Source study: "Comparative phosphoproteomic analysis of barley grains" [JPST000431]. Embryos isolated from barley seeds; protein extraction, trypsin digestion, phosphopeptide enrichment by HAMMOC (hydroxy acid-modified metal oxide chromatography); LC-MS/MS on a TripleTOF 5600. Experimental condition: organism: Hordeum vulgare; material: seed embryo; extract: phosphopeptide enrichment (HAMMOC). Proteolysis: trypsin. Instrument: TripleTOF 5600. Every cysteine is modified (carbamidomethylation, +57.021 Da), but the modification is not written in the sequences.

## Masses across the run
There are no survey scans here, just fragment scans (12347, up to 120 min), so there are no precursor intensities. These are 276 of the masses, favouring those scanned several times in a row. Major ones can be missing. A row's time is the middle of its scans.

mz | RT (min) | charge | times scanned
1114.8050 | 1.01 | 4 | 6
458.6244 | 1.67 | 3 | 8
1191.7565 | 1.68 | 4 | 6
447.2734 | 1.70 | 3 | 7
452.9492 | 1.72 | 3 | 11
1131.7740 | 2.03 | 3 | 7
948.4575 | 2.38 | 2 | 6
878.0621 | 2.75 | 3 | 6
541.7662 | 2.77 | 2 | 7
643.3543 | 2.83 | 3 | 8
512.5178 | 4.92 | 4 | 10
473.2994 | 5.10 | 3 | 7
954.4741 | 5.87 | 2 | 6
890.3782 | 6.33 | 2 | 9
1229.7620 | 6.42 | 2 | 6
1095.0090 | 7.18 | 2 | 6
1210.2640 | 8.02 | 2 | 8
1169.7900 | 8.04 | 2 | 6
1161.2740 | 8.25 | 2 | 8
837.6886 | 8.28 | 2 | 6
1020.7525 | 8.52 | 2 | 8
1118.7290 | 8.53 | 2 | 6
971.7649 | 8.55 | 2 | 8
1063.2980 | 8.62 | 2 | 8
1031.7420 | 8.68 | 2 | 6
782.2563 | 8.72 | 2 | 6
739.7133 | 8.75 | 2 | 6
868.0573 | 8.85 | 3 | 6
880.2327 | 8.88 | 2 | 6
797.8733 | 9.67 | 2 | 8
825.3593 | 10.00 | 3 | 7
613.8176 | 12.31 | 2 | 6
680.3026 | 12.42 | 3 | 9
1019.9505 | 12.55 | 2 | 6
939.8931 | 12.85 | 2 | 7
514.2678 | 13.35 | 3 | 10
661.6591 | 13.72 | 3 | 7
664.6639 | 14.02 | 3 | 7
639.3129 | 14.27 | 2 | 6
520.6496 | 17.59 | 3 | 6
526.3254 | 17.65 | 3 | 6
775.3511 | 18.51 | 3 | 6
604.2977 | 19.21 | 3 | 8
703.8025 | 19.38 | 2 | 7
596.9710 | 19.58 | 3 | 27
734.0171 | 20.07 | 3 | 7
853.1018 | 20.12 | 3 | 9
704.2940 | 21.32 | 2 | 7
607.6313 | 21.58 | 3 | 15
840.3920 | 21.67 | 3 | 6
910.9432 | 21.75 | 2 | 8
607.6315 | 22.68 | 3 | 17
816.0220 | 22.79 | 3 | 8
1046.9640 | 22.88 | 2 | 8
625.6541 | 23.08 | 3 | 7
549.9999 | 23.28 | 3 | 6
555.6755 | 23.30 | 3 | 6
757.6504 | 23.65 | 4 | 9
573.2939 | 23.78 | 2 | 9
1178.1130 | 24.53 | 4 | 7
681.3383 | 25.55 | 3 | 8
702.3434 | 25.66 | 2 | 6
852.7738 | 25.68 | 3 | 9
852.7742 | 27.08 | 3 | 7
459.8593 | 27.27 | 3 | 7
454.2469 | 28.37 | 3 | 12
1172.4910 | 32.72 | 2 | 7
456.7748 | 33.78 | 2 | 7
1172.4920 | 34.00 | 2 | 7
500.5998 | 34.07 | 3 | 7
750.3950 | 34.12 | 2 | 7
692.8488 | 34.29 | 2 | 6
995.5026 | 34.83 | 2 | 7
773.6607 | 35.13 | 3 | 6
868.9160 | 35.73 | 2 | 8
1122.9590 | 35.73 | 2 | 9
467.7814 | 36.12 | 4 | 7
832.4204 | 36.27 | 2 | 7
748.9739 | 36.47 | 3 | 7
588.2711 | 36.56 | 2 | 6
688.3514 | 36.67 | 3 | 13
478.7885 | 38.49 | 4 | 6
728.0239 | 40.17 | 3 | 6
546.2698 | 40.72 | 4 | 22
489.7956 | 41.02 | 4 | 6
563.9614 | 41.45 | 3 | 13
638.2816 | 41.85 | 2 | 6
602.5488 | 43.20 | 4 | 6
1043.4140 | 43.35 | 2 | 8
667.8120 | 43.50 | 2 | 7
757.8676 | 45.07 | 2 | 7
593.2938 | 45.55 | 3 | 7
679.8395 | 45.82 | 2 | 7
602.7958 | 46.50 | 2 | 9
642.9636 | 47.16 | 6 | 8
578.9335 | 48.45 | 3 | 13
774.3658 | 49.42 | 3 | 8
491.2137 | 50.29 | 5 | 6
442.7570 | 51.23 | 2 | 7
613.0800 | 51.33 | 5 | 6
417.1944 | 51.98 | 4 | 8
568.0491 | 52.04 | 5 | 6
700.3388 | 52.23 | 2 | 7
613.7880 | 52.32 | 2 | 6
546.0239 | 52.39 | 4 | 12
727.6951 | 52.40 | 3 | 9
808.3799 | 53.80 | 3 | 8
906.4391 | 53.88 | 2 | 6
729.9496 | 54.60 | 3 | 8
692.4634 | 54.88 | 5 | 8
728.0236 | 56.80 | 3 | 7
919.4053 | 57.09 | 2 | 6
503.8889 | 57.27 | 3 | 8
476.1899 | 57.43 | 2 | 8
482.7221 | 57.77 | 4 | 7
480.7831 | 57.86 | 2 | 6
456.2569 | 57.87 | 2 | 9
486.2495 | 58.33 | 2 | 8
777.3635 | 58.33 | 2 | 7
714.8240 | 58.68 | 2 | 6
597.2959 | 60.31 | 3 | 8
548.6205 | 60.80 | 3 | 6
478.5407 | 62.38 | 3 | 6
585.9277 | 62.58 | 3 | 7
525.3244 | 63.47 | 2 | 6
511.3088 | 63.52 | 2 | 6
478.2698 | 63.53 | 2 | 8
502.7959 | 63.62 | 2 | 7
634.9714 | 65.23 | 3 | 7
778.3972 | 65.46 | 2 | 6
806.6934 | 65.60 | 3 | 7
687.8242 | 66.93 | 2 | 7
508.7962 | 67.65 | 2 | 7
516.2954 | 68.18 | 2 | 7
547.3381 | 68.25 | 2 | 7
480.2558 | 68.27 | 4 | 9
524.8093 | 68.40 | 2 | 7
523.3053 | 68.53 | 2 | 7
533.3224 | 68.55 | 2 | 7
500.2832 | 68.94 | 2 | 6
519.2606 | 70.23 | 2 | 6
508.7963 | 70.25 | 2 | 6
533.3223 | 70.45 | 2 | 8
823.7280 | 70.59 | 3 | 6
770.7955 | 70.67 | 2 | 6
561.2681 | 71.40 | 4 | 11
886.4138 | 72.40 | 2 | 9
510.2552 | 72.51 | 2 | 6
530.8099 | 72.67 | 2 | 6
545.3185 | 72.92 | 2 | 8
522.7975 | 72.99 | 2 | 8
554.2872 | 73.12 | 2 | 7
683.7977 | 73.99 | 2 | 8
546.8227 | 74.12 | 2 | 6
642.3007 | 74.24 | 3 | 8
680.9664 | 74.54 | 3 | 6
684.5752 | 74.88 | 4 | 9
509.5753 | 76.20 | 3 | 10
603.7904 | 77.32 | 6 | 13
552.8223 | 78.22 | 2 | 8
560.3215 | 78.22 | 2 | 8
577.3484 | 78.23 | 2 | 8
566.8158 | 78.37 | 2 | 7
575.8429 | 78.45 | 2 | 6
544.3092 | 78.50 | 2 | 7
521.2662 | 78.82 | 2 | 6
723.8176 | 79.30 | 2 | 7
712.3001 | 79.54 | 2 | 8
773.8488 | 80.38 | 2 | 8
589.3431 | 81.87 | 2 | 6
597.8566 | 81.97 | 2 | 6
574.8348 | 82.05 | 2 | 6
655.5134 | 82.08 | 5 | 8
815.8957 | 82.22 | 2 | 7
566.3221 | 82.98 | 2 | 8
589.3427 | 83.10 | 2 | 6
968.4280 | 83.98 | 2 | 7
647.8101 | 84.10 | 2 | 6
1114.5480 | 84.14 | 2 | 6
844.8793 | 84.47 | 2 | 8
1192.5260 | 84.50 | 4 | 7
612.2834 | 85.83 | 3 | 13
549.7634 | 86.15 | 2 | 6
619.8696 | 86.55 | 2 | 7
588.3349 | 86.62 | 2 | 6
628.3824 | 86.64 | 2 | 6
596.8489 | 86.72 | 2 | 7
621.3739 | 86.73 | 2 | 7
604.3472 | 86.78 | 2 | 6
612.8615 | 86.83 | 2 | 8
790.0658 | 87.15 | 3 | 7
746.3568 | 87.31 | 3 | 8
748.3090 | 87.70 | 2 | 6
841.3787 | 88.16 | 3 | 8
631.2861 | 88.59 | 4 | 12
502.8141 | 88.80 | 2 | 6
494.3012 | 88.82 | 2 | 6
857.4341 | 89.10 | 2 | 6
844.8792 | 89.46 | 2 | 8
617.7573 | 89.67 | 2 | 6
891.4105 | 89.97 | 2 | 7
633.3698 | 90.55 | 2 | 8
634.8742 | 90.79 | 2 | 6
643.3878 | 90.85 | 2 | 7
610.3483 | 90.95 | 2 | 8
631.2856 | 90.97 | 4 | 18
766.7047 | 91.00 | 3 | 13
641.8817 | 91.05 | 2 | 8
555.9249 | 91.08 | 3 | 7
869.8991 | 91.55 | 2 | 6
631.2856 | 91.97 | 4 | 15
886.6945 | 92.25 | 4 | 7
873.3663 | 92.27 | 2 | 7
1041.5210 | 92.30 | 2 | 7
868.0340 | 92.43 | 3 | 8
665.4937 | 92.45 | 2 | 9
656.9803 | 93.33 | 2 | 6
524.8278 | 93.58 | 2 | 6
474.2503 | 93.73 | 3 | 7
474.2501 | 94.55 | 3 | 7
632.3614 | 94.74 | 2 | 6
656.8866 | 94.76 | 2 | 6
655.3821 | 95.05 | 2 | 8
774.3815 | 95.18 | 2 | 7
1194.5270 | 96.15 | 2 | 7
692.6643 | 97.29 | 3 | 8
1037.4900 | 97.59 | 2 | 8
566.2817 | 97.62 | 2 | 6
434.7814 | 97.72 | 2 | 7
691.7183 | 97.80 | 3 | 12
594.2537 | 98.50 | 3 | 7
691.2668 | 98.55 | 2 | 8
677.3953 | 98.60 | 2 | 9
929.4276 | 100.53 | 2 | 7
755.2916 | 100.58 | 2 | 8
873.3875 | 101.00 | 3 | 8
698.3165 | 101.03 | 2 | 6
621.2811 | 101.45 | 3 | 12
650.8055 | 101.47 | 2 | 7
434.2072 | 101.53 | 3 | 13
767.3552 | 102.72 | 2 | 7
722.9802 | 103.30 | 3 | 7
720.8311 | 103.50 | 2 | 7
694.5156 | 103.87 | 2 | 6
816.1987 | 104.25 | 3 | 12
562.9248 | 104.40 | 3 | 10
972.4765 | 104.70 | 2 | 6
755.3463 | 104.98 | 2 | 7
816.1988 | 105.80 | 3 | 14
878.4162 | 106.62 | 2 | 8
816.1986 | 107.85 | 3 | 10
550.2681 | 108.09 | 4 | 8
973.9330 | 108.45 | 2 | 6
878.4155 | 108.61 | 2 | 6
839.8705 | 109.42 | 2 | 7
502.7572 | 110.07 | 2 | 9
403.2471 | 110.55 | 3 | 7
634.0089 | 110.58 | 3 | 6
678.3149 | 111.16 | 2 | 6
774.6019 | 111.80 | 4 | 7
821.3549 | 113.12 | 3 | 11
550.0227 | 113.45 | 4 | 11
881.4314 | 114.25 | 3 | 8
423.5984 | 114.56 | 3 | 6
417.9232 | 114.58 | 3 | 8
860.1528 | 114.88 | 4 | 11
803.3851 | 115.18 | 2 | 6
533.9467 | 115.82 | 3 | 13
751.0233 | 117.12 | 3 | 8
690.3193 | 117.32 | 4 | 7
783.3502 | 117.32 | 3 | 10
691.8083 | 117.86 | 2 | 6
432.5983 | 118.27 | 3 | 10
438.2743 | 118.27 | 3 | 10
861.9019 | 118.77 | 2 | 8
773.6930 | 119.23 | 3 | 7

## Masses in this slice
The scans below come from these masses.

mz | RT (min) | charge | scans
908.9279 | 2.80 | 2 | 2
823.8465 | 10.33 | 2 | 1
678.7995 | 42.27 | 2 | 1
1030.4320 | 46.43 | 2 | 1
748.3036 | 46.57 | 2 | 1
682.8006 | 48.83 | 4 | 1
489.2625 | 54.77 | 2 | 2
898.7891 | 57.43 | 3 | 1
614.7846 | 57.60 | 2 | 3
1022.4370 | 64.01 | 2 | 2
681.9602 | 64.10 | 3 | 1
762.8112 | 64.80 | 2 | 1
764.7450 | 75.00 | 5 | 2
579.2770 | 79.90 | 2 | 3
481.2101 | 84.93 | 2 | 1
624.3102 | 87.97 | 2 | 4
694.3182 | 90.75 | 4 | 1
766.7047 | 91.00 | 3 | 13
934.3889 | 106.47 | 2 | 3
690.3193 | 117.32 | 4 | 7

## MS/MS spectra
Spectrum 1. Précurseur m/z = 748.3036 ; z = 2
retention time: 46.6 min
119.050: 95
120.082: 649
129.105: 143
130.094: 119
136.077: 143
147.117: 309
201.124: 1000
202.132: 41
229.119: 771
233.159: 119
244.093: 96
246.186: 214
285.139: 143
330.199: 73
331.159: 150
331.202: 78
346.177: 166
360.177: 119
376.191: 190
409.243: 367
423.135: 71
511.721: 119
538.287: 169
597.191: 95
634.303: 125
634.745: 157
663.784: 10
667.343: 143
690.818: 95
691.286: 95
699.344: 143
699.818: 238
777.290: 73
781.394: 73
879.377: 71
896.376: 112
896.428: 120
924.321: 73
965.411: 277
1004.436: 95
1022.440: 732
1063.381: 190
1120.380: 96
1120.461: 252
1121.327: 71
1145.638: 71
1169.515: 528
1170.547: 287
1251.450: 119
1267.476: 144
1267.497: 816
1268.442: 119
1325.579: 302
Best hit: DLFGS[+79.9663]DNEEYVK - very high, 99%
Fragment ions:
120.082	Imm-F
136.077	Imm-Y
201.124	a2
229.119	b2
244.093	int(NE)
246.186	y2
376.191	b3
409.243	y3
511.721	y9-98^2+
538.287	y4
667.343	y5
879.377	y7-17
965.411	y8-98
1022.440	y9-98
1063.381	y8
1169.515	y10-98
1267.497	y10

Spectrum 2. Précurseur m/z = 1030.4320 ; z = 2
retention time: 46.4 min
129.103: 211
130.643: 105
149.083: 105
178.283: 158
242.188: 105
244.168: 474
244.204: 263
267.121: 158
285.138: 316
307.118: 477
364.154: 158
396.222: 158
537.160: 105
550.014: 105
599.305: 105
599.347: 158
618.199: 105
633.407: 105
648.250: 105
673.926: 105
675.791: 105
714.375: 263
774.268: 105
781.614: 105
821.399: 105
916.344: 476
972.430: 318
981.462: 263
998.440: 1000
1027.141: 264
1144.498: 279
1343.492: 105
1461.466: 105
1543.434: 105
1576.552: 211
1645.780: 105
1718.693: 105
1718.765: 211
Best hit: KIELDDWEDAADM[+15.9949]ST[+79.9663]PK - moderate, 65%; else KIELDDWEDAADM[+15.9949]S[+79.9663]TPK - very low, 20%
The peaks do not settle the modification site.
Fragment ions for the leading candidate:
129.103	y1-18
242.188	b2
244.168	y2
599.347	b5
714.375	b6
774.268	y6
916.344	y8
981.462	precursor-98^2+
998.440	precursor-64^2+
1144.498	b9
1576.552	y13
1718.693	b15-98

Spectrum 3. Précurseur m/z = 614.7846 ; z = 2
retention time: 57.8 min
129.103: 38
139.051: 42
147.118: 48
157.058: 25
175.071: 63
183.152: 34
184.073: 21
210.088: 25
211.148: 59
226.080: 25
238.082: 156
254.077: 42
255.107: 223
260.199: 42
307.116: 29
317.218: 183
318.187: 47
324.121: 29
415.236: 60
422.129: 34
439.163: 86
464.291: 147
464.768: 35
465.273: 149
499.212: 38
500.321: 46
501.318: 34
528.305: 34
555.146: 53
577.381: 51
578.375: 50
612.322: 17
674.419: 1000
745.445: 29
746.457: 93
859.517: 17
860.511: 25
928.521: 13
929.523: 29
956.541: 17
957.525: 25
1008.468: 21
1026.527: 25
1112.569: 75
Best hit: DSS[+79.9663]NAPLFGLK - high, 85%; else DS[+79.9663]SNAPLFGLK - very low, 10%
The peaks do not settle the modification site.
Fragment ions for the leading candidate:
129.103	y1-18
175.071	a2
260.199	y2
317.218	y3
415.236	int(PLFG)
464.291	y4
464.768	y9-98^2+
555.146	b5
577.381	y5
674.419	y6
859.517	y8
928.521	y9-98
1026.527	y9

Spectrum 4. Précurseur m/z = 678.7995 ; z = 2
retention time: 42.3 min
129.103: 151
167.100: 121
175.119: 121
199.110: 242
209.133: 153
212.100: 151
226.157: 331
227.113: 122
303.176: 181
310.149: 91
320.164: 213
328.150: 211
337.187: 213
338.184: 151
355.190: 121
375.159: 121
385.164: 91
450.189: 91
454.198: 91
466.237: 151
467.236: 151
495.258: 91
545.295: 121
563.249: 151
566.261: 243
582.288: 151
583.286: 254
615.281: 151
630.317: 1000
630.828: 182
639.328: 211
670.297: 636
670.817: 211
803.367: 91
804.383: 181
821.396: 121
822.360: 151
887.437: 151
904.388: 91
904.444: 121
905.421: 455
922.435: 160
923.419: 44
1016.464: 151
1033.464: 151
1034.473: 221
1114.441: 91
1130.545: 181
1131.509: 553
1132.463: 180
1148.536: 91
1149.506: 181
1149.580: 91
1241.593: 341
Best hit: KPETGS[+79.9663]PNYQR - low, 55%; else KPET[+79.9663]GSPNYQR - low, 40%
The peaks do not settle the modification site.
Fragment ions for the leading candidate:
175.119	y1
226.157	b2
303.176	y2
328.150	int(PET)
337.187	b3-18
466.237	y3
495.258	b5-18
563.249	y4-17
582.288	b6-98
670.297	precursor-17^2+
803.367	y7-98
904.444	y8-98
1033.464	y9-98
1114.441	y9-17

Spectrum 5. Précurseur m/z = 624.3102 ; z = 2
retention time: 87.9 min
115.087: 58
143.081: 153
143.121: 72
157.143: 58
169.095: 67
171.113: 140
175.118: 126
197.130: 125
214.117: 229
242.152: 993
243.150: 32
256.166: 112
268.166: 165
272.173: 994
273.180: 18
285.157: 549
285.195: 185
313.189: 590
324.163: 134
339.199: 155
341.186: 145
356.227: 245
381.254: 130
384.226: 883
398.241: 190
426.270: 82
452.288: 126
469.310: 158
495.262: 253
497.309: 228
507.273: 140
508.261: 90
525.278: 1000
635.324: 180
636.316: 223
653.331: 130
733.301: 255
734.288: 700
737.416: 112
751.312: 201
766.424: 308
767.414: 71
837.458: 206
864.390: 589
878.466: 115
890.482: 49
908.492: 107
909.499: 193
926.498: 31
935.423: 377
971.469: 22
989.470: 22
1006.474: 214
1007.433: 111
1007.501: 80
Best hit: AAVAAIQPSS[+79.9663]PR - high, 90%; else AAVAAIQPS[+79.9663]SPR - very low, 10%
The peaks do not settle the modification site.
Fragment ions for the leading candidate:
115.087	a2
143.081	b2
171.113	int(AV)
175.118	y1
242.152	b3
256.166	int(AAI)
272.173	y2
313.189	b4
341.186	y3-98
356.227	a5
384.226	b5
469.310	a6
497.309	b6
525.278	y5-98
653.331	y6-98
733.301	y6-18
734.288	y6-17
751.312	y6
766.424	y7-98
837.458	y8-98
864.390	y7
878.466	b10-98
908.492	y9-98
935.423	y8
1006.474	y9

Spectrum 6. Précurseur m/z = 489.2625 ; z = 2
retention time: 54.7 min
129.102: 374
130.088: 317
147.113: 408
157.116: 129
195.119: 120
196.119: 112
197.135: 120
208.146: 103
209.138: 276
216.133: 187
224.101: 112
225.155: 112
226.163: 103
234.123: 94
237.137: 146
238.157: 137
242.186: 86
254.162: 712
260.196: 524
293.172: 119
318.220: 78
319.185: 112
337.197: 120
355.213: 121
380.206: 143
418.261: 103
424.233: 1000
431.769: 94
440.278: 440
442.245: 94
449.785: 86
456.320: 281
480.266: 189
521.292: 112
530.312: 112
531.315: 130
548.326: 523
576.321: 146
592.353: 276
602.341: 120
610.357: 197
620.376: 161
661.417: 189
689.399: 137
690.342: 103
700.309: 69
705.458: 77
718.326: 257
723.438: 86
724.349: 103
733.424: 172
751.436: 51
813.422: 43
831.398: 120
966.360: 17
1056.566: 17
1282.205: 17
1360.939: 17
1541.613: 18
Best hit: RPTS[+79.9663]PVLK - high, 95%
Fragment ions:
129.102	y1-18
130.088	y1-17
147.113	y1
226.163	a2
237.137	b2-17
242.186	y2-18
254.162	b2
260.196	y2
337.197	b3-18
355.213	b3
424.233	b4-98
440.278	precursor-98^2+
456.320	y4
480.266	precursor-18^2+
521.292	b5-98
700.309	b6-18
718.326	b6
723.438	y7-98
733.424	b7-98
831.398	b7

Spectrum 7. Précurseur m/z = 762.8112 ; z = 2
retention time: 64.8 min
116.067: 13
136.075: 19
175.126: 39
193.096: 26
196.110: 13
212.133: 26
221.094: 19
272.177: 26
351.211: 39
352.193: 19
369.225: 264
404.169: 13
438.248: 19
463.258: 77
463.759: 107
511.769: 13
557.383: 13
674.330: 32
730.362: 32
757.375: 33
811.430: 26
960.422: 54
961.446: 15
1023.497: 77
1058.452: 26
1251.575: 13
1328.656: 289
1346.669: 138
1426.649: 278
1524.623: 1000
Best hit: GYGGS[+79.9663]PPHRS[+79.9663]PPR - high, 85%; else other - very low, 15%
Fragment ions:
136.075	Imm-Y
193.096	a2
221.094	b2
272.177	y2
351.211	y3-18
352.193	y3-17
369.225	y3
438.248	y4-98
463.258	y8-98^2+
1023.497	y8
1524.623	precursor

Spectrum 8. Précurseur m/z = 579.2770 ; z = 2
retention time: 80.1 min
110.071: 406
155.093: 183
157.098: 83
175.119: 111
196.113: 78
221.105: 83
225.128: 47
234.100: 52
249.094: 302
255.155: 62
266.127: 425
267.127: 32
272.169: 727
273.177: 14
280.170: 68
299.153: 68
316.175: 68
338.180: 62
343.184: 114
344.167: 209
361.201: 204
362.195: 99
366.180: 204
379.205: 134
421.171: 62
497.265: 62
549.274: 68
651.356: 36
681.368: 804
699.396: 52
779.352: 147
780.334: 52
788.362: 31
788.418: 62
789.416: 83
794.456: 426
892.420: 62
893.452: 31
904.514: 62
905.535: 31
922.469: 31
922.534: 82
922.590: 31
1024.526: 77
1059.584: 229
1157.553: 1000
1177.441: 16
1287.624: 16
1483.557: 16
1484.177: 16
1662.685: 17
Best hit: HQLPSVGS[+79.9663]PR - moderate, 80%; else HQLPS[+79.9663]VGSPR - very low, 10%
The peaks do not settle the modification site.
Fragment ions for the leading candidate:
110.071	Imm-H
157.098	int(VG)
175.119	y1
249.094	b2-17
266.127	b2
272.169	y2
361.201	b3-18
379.205	b3
681.368	y7-98
779.352	y7
788.418	b8-98
794.456	y8-98
892.420	y8

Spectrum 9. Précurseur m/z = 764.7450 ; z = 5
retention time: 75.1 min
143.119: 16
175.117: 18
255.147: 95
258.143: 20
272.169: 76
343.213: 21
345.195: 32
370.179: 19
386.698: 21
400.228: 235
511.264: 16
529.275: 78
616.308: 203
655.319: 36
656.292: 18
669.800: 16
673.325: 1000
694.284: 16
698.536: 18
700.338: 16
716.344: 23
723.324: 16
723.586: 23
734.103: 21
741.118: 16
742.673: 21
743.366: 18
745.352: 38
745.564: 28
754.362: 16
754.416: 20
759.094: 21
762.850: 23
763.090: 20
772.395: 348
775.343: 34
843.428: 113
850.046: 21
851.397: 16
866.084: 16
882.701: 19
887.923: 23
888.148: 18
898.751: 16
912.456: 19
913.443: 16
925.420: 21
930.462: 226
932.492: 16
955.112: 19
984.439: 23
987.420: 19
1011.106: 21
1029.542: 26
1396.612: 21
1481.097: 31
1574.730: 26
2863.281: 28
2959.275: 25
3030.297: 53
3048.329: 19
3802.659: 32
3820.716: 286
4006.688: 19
Best hit: unassigned

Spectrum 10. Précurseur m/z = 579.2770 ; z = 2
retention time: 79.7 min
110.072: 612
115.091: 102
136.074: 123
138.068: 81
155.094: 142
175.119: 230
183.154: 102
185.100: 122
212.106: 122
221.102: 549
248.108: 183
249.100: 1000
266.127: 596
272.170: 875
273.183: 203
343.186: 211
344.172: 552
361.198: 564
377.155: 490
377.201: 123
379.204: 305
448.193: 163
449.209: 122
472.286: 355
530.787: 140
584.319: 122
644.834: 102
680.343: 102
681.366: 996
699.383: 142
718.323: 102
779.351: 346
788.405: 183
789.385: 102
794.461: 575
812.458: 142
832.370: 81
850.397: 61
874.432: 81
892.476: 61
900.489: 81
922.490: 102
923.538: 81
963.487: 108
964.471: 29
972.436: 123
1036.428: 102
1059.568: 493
Best hit: HQLPSVGS[+79.9663]PR - high, 90%; else HQLPS[+79.9663]VGSPR - very low, 5%
The peaks do not settle the modification site.
Fragment ions for the leading candidate:
110.072	Imm-H
175.119	y1
249.100	b2-17
266.127	b2
272.170	y2
361.198	b3-18
379.204	b3
584.319	y6-98
681.366	y7-98
779.351	y7
788.405	b8-98
794.461	y8-98
874.432	y8-18

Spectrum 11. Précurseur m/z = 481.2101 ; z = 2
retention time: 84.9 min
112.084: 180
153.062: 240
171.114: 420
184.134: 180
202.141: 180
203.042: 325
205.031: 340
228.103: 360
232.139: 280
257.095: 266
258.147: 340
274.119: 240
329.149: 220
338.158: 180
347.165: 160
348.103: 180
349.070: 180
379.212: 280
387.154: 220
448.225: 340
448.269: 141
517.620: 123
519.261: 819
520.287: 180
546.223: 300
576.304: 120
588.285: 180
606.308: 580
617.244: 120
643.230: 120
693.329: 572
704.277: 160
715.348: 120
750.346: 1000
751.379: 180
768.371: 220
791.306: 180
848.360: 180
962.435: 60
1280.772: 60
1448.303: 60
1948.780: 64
Best hit: LGSSAS[+79.9663]FGR - very high, 99%
Fragment ions:
171.114	b2
232.139	y2
258.147	b3
347.165	y7-98^2+
379.212	y3
387.154	y7-18^2+
448.225	y4-98
519.261	y5-98
606.308	y6-98
617.244	y5
693.329	y7-98
704.277	y6
750.346	y8-98
791.306	y7

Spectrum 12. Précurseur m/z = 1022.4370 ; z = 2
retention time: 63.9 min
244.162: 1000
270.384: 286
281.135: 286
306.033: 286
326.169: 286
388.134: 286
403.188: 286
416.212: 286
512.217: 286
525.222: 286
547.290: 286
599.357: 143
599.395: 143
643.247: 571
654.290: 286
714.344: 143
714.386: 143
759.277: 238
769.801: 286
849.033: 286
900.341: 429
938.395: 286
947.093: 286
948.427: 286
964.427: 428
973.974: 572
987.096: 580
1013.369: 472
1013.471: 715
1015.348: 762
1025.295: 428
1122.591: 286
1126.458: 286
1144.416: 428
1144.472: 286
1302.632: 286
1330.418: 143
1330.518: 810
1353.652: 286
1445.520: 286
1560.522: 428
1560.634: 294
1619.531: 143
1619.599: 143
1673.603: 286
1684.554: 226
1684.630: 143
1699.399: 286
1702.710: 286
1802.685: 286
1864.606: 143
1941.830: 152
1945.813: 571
Best hit: KIELDDWEDAADMST[+79.9663]PK - high, 90%; else KIELDDWEDAADMS[+79.9663]TPK - very low, 5%
The peaks do not settle the modification site.
Fragment ions for the leading candidate:
244.162	y2
512.217	y4
643.247	y5
900.341	y8
1144.416	y10
1330.518	y11
1445.520	y12
1560.522	y13
1673.603	y14
1702.710	b15-98
1802.685	y15

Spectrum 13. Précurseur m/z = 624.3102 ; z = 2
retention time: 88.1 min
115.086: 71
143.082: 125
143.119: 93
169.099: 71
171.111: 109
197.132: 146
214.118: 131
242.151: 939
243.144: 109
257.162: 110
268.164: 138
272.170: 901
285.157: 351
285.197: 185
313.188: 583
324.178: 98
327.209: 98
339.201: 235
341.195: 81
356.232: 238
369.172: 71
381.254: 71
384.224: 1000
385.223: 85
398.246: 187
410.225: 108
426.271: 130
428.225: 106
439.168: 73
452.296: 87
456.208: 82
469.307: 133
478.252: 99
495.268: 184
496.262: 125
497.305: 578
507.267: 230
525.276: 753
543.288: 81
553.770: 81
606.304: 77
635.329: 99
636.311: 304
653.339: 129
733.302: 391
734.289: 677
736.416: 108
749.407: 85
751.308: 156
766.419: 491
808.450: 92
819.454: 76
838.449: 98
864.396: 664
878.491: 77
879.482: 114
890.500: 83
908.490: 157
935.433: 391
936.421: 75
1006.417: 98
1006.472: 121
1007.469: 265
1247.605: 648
Same precursor as scan 5 and at about the same time. Recurring here: scan 5's b4, b5, b6, y2, y6, y7, y8 and y9.
Best hit: AAVAAIQPSS[+79.9663]PR - very high, 98%
Fragment ions:
115.086	a2
143.082	b2
143.119	int(AV-28)
171.111	int(AV)
242.151	b3
272.170	y2
313.188	b4
339.201	int(IQP)
341.195	y3-98
356.232	a5
384.224	b5
428.225	y4-98
439.168	y3
497.305	b6
525.276	y5-98
653.339	y6-98
733.302	y6-18
734.289	y6-17
751.308	y6
766.419	y7-98
864.396	y7
908.490	y9-98
935.433	y8
1006.472	y9
1247.605	precursor

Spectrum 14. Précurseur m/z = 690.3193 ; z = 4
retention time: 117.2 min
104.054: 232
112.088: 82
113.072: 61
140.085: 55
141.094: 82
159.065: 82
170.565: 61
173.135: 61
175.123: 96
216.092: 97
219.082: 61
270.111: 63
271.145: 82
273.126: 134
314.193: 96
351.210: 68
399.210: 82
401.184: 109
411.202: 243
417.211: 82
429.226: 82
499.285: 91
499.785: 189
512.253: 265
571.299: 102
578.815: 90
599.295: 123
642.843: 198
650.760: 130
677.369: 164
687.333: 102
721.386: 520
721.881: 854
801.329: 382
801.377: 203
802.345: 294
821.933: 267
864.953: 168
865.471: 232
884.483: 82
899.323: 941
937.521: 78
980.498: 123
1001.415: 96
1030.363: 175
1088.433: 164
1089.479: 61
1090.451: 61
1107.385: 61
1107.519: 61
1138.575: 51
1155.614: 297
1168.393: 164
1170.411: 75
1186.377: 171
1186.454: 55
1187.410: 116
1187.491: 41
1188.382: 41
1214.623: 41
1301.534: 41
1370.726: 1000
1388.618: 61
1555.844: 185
Best hit: RNASTS[+79.9663]SDMSSLASQGTPSNSAPLRR - very low, 35%; else RNAST[+79.9663]SSDMSSLASQGTPSNSAPLRR - very low, 30%; else RNASTSS[+79.9663]DMSSLASQGTPSNSAPLRR - very low, 15%; else RNAS[+79.9663]TSSDMSSLASQGTPSNSAPLRR - very low, 5%
The peaks do not settle the modification site.
Fragment ions for the leading candidate:
104.054	Imm-M
112.088	Imm-R-17
219.082	int(MS)
314.193	a3
401.184	b8-98^2+
411.202	b4-18
429.226	b4
499.285	y9^2+
512.253	b5-18
599.295	b6-98
650.760	b12-17^2+
721.386	y14^2+
864.953	y17^2+
899.323	b8
1030.363	b9
1138.575	y11-17
1155.614	y11
1187.410	b11-17
1370.726	y13

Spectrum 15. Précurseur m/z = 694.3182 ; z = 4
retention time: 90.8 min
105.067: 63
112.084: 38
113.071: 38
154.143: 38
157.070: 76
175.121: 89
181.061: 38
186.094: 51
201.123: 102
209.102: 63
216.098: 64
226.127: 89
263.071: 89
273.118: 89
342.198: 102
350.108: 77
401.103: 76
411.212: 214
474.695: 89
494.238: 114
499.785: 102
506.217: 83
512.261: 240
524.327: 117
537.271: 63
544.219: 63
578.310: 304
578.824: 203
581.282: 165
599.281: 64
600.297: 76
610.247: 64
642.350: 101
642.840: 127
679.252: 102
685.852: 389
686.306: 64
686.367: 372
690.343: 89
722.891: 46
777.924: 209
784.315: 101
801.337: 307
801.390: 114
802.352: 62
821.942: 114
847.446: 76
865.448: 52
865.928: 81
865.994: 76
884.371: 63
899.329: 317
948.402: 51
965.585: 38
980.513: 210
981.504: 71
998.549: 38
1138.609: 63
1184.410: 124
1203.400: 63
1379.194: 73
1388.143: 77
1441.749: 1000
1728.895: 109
Best hit: RNAS[+79.9663]TSSDM[+15.9949]SSLASQGTPSNSAPLRR - low, 60%; else RNASTS[+79.9663]SDM[+15.9949]SSLASQGTPSNSAPLRR - very low, 15%; else RNAST[+79.9663]SSDM[+15.9949]SSLASQGTPSNSAPLRR - very low, 10%; else other - very low, 15%
The peaks do not settle the modification site.
Fragment ions for the leading candidate:
175.121	y1
201.123	int(SL)
216.098	int(SQ)
263.071	int(DM[+15.9949])
273.118	int(SQG)
411.212	b4-98
474.695	b9-98^2+
512.261	b5-98
524.327	y4-17
578.310	y11^2+
599.281	b6-98
642.350	y12^2+
679.252	b6-18
685.852	y13^2+
777.924	y15^2+
801.337	b8-98
899.329	b8
948.402	b9-98
980.513	y9-17
1138.609	y11-17
1203.400	b11-17
1441.749	y14
1728.895	y17

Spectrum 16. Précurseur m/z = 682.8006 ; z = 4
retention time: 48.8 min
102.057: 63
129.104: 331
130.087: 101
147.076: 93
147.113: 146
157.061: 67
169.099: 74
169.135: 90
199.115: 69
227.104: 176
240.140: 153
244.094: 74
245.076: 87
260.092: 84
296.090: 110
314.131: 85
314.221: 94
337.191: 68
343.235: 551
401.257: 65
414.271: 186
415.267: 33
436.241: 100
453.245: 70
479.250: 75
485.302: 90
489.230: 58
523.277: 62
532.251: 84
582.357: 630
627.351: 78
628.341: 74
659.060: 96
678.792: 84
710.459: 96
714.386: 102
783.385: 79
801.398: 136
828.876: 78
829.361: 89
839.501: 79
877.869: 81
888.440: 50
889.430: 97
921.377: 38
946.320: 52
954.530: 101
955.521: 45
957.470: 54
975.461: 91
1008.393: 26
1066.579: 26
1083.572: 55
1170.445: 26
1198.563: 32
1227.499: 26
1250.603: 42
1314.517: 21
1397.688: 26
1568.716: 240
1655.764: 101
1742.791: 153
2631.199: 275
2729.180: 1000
Best hit: KGKPESSSSSS[+79.9663]GDESDEDEKPAAPVK - low, 50%; else KGKPESSSSSSGDES[+79.9663]DEDEKPAAPVK - very low, 25%; else KGKPESSSSS[+79.9663]SGDESDEDEKPAAPVK - very low, 15%
The peaks do not settle the modification site.
Fragment ions for the leading candidate:
102.057	Imm-E
129.104	y1-18
130.087	y1-17
147.113	y1
169.099	b2-17
227.104	int(PE)
245.076	int(DE)
314.221	b3
343.235	y3
414.271	y4
485.302	y5
523.277	b5-17
582.357	y6
627.351	b6
710.459	y7
714.386	b7
783.385	b8-18
801.398	b8
839.501	y8
888.440	b9
954.530	y9
957.470	b10-18
975.461	b10
1083.572	y10
1314.517	b13
1568.716	y15-18
1655.764	y16-98
1742.791	y17-98

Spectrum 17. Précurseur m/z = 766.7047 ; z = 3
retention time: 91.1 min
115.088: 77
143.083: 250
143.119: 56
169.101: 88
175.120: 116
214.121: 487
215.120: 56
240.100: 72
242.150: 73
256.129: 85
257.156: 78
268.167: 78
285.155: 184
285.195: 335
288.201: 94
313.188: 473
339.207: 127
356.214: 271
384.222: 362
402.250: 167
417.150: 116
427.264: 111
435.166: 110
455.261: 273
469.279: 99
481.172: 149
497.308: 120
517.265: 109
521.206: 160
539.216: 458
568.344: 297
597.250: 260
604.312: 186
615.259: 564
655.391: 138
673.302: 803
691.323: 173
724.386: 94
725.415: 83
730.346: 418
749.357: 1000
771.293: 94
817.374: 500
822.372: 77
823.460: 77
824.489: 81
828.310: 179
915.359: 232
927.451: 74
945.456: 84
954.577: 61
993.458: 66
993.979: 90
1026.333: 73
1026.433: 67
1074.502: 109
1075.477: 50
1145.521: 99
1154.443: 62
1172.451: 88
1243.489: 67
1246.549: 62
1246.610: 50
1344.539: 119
Best hit: AAAVAALSSVLTAEQSGS[+79.9663]SDNLR - high, 90%; else AAAVAALSSVLTAEQSGSS[+79.9663]DNLR - very low, 10%
The peaks do not settle the modification site.
Fragment ions for the leading candidate:
115.088	a2
143.083	b2
175.120	y1
214.121	b3
242.150	int(AAV)
288.201	y2
313.188	b4
384.222	b5
402.250	y3
427.264	a6
455.261	b6
517.265	y4
568.344	b7
604.312	y5
724.386	b9-18
730.346	y7-98
771.293	y6
817.374	y8-98
822.372	y15^2+
823.460	b10-18
828.310	y7
915.359	y8
945.456	y9-98
954.577	b11
993.458	y19^2+
1074.502	y10-98
1145.521	y11-98
1154.443	y10-18
1172.451	y10
1243.489	y11
1246.549	y12-98
1344.539	y12

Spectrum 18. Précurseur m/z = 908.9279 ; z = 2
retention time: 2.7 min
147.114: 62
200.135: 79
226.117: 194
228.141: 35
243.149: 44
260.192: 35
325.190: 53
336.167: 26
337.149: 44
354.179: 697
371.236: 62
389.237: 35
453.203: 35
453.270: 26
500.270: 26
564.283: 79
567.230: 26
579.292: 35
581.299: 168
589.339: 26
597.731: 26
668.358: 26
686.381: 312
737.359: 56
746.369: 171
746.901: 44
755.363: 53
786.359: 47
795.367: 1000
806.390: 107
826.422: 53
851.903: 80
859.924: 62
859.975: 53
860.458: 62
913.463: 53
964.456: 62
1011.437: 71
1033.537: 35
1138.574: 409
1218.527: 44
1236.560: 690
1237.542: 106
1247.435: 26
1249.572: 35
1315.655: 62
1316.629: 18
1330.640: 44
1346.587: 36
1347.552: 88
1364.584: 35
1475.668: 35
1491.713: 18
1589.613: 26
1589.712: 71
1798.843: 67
Best hit: NLPQQPQSAS[+79.9663]PAEELK - very high, 98%
Fragment ions:
147.114	y1
226.117	int(PQ)
325.190	b3
354.179	int(PQQ)
371.236	y3-18
389.237	y3
500.270	y4-18
564.283	b5-17
581.299	b5
668.358	y6-18
686.381	y6
746.369	y14-98^2+
786.359	y14-18^2+
795.367	y14^2+
826.422	y8-98
851.903	y15^2+
859.924	precursor-98^2+
913.463	y9-98
1011.437	y9
1138.574	y11-98
1218.527	y11-18
1236.560	y11
1330.640	b13-98
1346.587	y12-18
1364.584	y12
1475.668	y13-17
1589.712	y14

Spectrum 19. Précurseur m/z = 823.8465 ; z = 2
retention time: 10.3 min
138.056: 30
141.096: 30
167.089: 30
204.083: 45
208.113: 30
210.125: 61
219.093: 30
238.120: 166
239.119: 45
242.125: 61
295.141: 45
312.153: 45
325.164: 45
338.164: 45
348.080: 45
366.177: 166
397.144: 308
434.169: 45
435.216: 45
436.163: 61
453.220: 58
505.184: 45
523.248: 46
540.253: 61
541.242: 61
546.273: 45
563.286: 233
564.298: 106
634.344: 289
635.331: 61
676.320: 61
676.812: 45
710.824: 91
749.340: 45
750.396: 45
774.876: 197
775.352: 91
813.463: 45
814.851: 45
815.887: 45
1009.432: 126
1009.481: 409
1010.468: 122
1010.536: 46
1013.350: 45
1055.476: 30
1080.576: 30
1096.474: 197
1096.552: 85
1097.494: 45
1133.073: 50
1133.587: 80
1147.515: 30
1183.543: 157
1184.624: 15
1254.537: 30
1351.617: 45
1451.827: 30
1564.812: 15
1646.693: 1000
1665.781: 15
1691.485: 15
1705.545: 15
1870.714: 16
Best hit: AGS[+79.9663]PASSPYDAPGSFR - high, 90%
Fragment ions:
295.141	b4-98
366.177	b5-98
540.253	y10-17^2+
546.273	y5-17
563.286	y5
676.320	y13^2+
710.824	y14-98^2+
814.851	precursor-18^2+
1009.481	y9
1013.350	b10
1183.543	y11
1351.617	y13

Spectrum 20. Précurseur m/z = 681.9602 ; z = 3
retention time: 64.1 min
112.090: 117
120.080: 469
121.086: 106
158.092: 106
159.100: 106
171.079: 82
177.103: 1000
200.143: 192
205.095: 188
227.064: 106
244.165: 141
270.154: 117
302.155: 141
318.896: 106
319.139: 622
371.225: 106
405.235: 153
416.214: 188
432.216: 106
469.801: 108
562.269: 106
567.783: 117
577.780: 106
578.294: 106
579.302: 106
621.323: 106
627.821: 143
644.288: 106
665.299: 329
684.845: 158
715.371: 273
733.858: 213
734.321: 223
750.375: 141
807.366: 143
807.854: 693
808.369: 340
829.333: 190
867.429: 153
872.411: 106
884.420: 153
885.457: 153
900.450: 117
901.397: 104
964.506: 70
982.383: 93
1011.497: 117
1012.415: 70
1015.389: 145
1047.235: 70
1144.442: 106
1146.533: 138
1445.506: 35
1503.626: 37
Best hit: KIELDDWEDAADMST[+79.9663]PK - low, 55%; else KIELDDWEDAADMS[+79.9663]TPK - very low, 35%
The peaks do not settle the modification site.
Fragment ions for the leading candidate:
244.165	y2
371.225	b3
829.333	y7
900.450	b7
1011.497	b8-18
1015.389	y9
1144.442	y10
1445.506	y12

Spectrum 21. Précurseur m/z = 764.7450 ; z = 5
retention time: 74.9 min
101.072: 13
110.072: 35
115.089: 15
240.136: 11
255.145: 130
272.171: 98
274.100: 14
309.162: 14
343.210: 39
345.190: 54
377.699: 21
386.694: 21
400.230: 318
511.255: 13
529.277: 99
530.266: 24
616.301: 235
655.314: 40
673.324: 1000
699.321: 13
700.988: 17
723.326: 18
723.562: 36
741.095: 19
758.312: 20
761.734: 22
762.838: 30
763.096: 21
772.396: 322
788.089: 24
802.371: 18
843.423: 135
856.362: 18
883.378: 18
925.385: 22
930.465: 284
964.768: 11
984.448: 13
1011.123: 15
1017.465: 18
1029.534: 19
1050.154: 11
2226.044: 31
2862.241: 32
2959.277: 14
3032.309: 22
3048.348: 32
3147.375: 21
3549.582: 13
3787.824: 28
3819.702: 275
Best hit: TSRPTSS[+79.9663]HSSRPNSAHSSRPGS[+79.9663]PGSQVSAVGSEGAPR - very low, 5%; else TSRPTS[+79.9663]SHSSRPNSAHSSRPGS[+79.9663]PGSQVSAVGSEGAPR - very low, 5%; else TSRPTSSHSS[+79.9663]RPNSAHSSRPGS[+79.9663]PGSQVSAVGSEGAPR - very low, 5%; else TSRPTSSHS[+79.9663]SRPNSAHSSRPGS[+79.9663]PGSQVSAVGSEGAPR - very low, 5%; else other - moderate, 80%
The peaks do not settle the modification site.
Fragment ions for the leading candidate:
101.072	Imm-Q
110.072	Imm-H
255.145	y2-17
272.171	y2
343.210	y3
345.190	b3
377.699	y8-18^2+
386.694	y8^2+
400.230	y4
511.255	y5-18
529.277	y5
616.301	y6
655.314	y7-18
673.324	y7
700.988	b19^3+
772.396	y8
843.423	y9
930.465	y10
1029.534	y11
2959.277	b28-18
3048.348	b29
3147.375	b30
3819.702	precursor

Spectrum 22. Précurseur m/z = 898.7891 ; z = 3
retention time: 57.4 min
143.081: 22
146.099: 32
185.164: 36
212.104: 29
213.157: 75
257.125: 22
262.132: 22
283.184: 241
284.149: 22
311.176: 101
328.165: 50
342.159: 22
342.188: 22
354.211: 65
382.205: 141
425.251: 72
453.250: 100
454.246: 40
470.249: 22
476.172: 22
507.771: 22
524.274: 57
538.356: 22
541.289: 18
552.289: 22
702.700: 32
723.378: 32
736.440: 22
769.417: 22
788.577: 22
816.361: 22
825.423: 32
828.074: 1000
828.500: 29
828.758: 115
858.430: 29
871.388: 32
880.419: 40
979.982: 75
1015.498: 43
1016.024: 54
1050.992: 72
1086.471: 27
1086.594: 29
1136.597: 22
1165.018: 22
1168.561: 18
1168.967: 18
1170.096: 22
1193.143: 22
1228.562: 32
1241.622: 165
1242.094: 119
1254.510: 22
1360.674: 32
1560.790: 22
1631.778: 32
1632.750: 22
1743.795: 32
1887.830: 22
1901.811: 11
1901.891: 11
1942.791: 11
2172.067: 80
Best hit: VIPGGVAAAAQQAAETNMRPGLAEEDK - high, 90%
Fragment ions:
185.164	a2
213.157	b2
507.771	y9^2+
736.440	b9
858.430	y8
880.419	y16^2+
979.982	y18^2+
1015.498	y19^2+
1050.992	y20^2+
1241.622	y25^2+
1360.674	y12
1631.778	y15
2172.067	y21

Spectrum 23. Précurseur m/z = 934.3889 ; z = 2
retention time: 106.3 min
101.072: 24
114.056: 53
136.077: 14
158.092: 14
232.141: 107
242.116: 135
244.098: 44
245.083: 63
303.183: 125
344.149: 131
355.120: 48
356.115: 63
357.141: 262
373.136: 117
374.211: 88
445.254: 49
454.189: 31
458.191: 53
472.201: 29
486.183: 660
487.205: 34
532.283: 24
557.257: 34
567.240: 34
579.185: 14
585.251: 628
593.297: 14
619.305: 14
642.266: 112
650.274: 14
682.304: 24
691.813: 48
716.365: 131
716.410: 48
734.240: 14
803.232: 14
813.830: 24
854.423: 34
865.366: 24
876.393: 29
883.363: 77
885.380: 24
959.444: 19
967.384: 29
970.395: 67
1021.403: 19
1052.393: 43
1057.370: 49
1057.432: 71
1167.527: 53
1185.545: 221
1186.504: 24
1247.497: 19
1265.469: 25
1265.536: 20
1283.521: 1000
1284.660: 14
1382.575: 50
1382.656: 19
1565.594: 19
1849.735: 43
Best hit: [+42.0106]-AQDEVPESSS[+79.9663]PSSAAAGR - very high, 98%
Fragment ions:
101.072	Imm-Q
114.056	b1
158.092	y1-17
232.141	y2
242.116	b2
303.183	y3
357.141	b3
373.136	int(QDE)
374.211	y4
445.254	y5
458.191	a4
472.201	int(QDEV)
486.183	b4
532.283	y6
557.257	a5
567.240	b5-18
585.251	b5
619.305	y7
642.266	y13^2+
682.304	b6
691.813	y14^2+
716.365	y8
813.830	y16^2+
865.366	y9-18
883.363	y9
959.444	y11-98
967.384	b9-18
970.395	y10
1057.432	y11
1185.545	y13-98
1265.536	y13-18
1283.521	y13
1382.575	y14
1565.594	b15

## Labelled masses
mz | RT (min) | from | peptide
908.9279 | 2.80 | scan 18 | NLPQQPQSAS[+79.9663]PAEELK
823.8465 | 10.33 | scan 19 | AGS[+79.9663]PASSPYDAPGSFR
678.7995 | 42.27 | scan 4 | KPETGS[+79.9663]PNYQR (site uncertain)
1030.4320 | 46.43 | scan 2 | KIELDDWEDAADM[+15.9949]ST[+79.9663]PK (site uncertain)
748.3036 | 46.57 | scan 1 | DLFGS[+79.9663]DNEEYVK
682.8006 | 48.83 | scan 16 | KGKPESSSSSS[+79.9663]GDESDEDEKPAAPVK (site uncertain)
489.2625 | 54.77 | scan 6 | RPTS[+79.9663]PVLK
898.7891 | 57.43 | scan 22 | VIPGGVAAAAQQAAETNMRPGLAEEDK
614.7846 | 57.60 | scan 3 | DSS[+79.9663]NAPLFGLK (site uncertain)
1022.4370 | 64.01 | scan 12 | KIELDDWEDAADMST[+79.9663]PK (site uncertain)
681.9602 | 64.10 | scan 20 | KIELDDWEDAADMST[+79.9663]PK (site uncertain)
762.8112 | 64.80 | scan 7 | GYGGS[+79.9663]PPHRS[+79.9663]PPR
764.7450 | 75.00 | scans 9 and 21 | TSRPTSS[+79.9663]HSSRPNSAHSSRPGS[+79.9663]PGSQVSAVGSEGAPR (only a guess)
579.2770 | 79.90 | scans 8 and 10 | HQLPSVGS[+79.9663]PR (site uncertain)
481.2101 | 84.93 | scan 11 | LGSSAS[+79.9663]FGR
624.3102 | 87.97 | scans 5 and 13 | AAVAAIQPSS[+79.9663]PR
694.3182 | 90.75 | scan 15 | RNAS[+79.9663]TSSDM[+15.9949]SSLASQGTPSNSAPLRR (site uncertain)
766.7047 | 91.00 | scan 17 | AAAVAALSSVLTAEQSGS[+79.9663]SDNLR (site uncertain)
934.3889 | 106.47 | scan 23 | [+42.0106]-AQDEVPESSS[+79.9663]PSSAAAGR
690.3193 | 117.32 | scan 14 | RNASTS[+79.9663]SDMSSLASQGTPSNSAPLRR (site uncertain)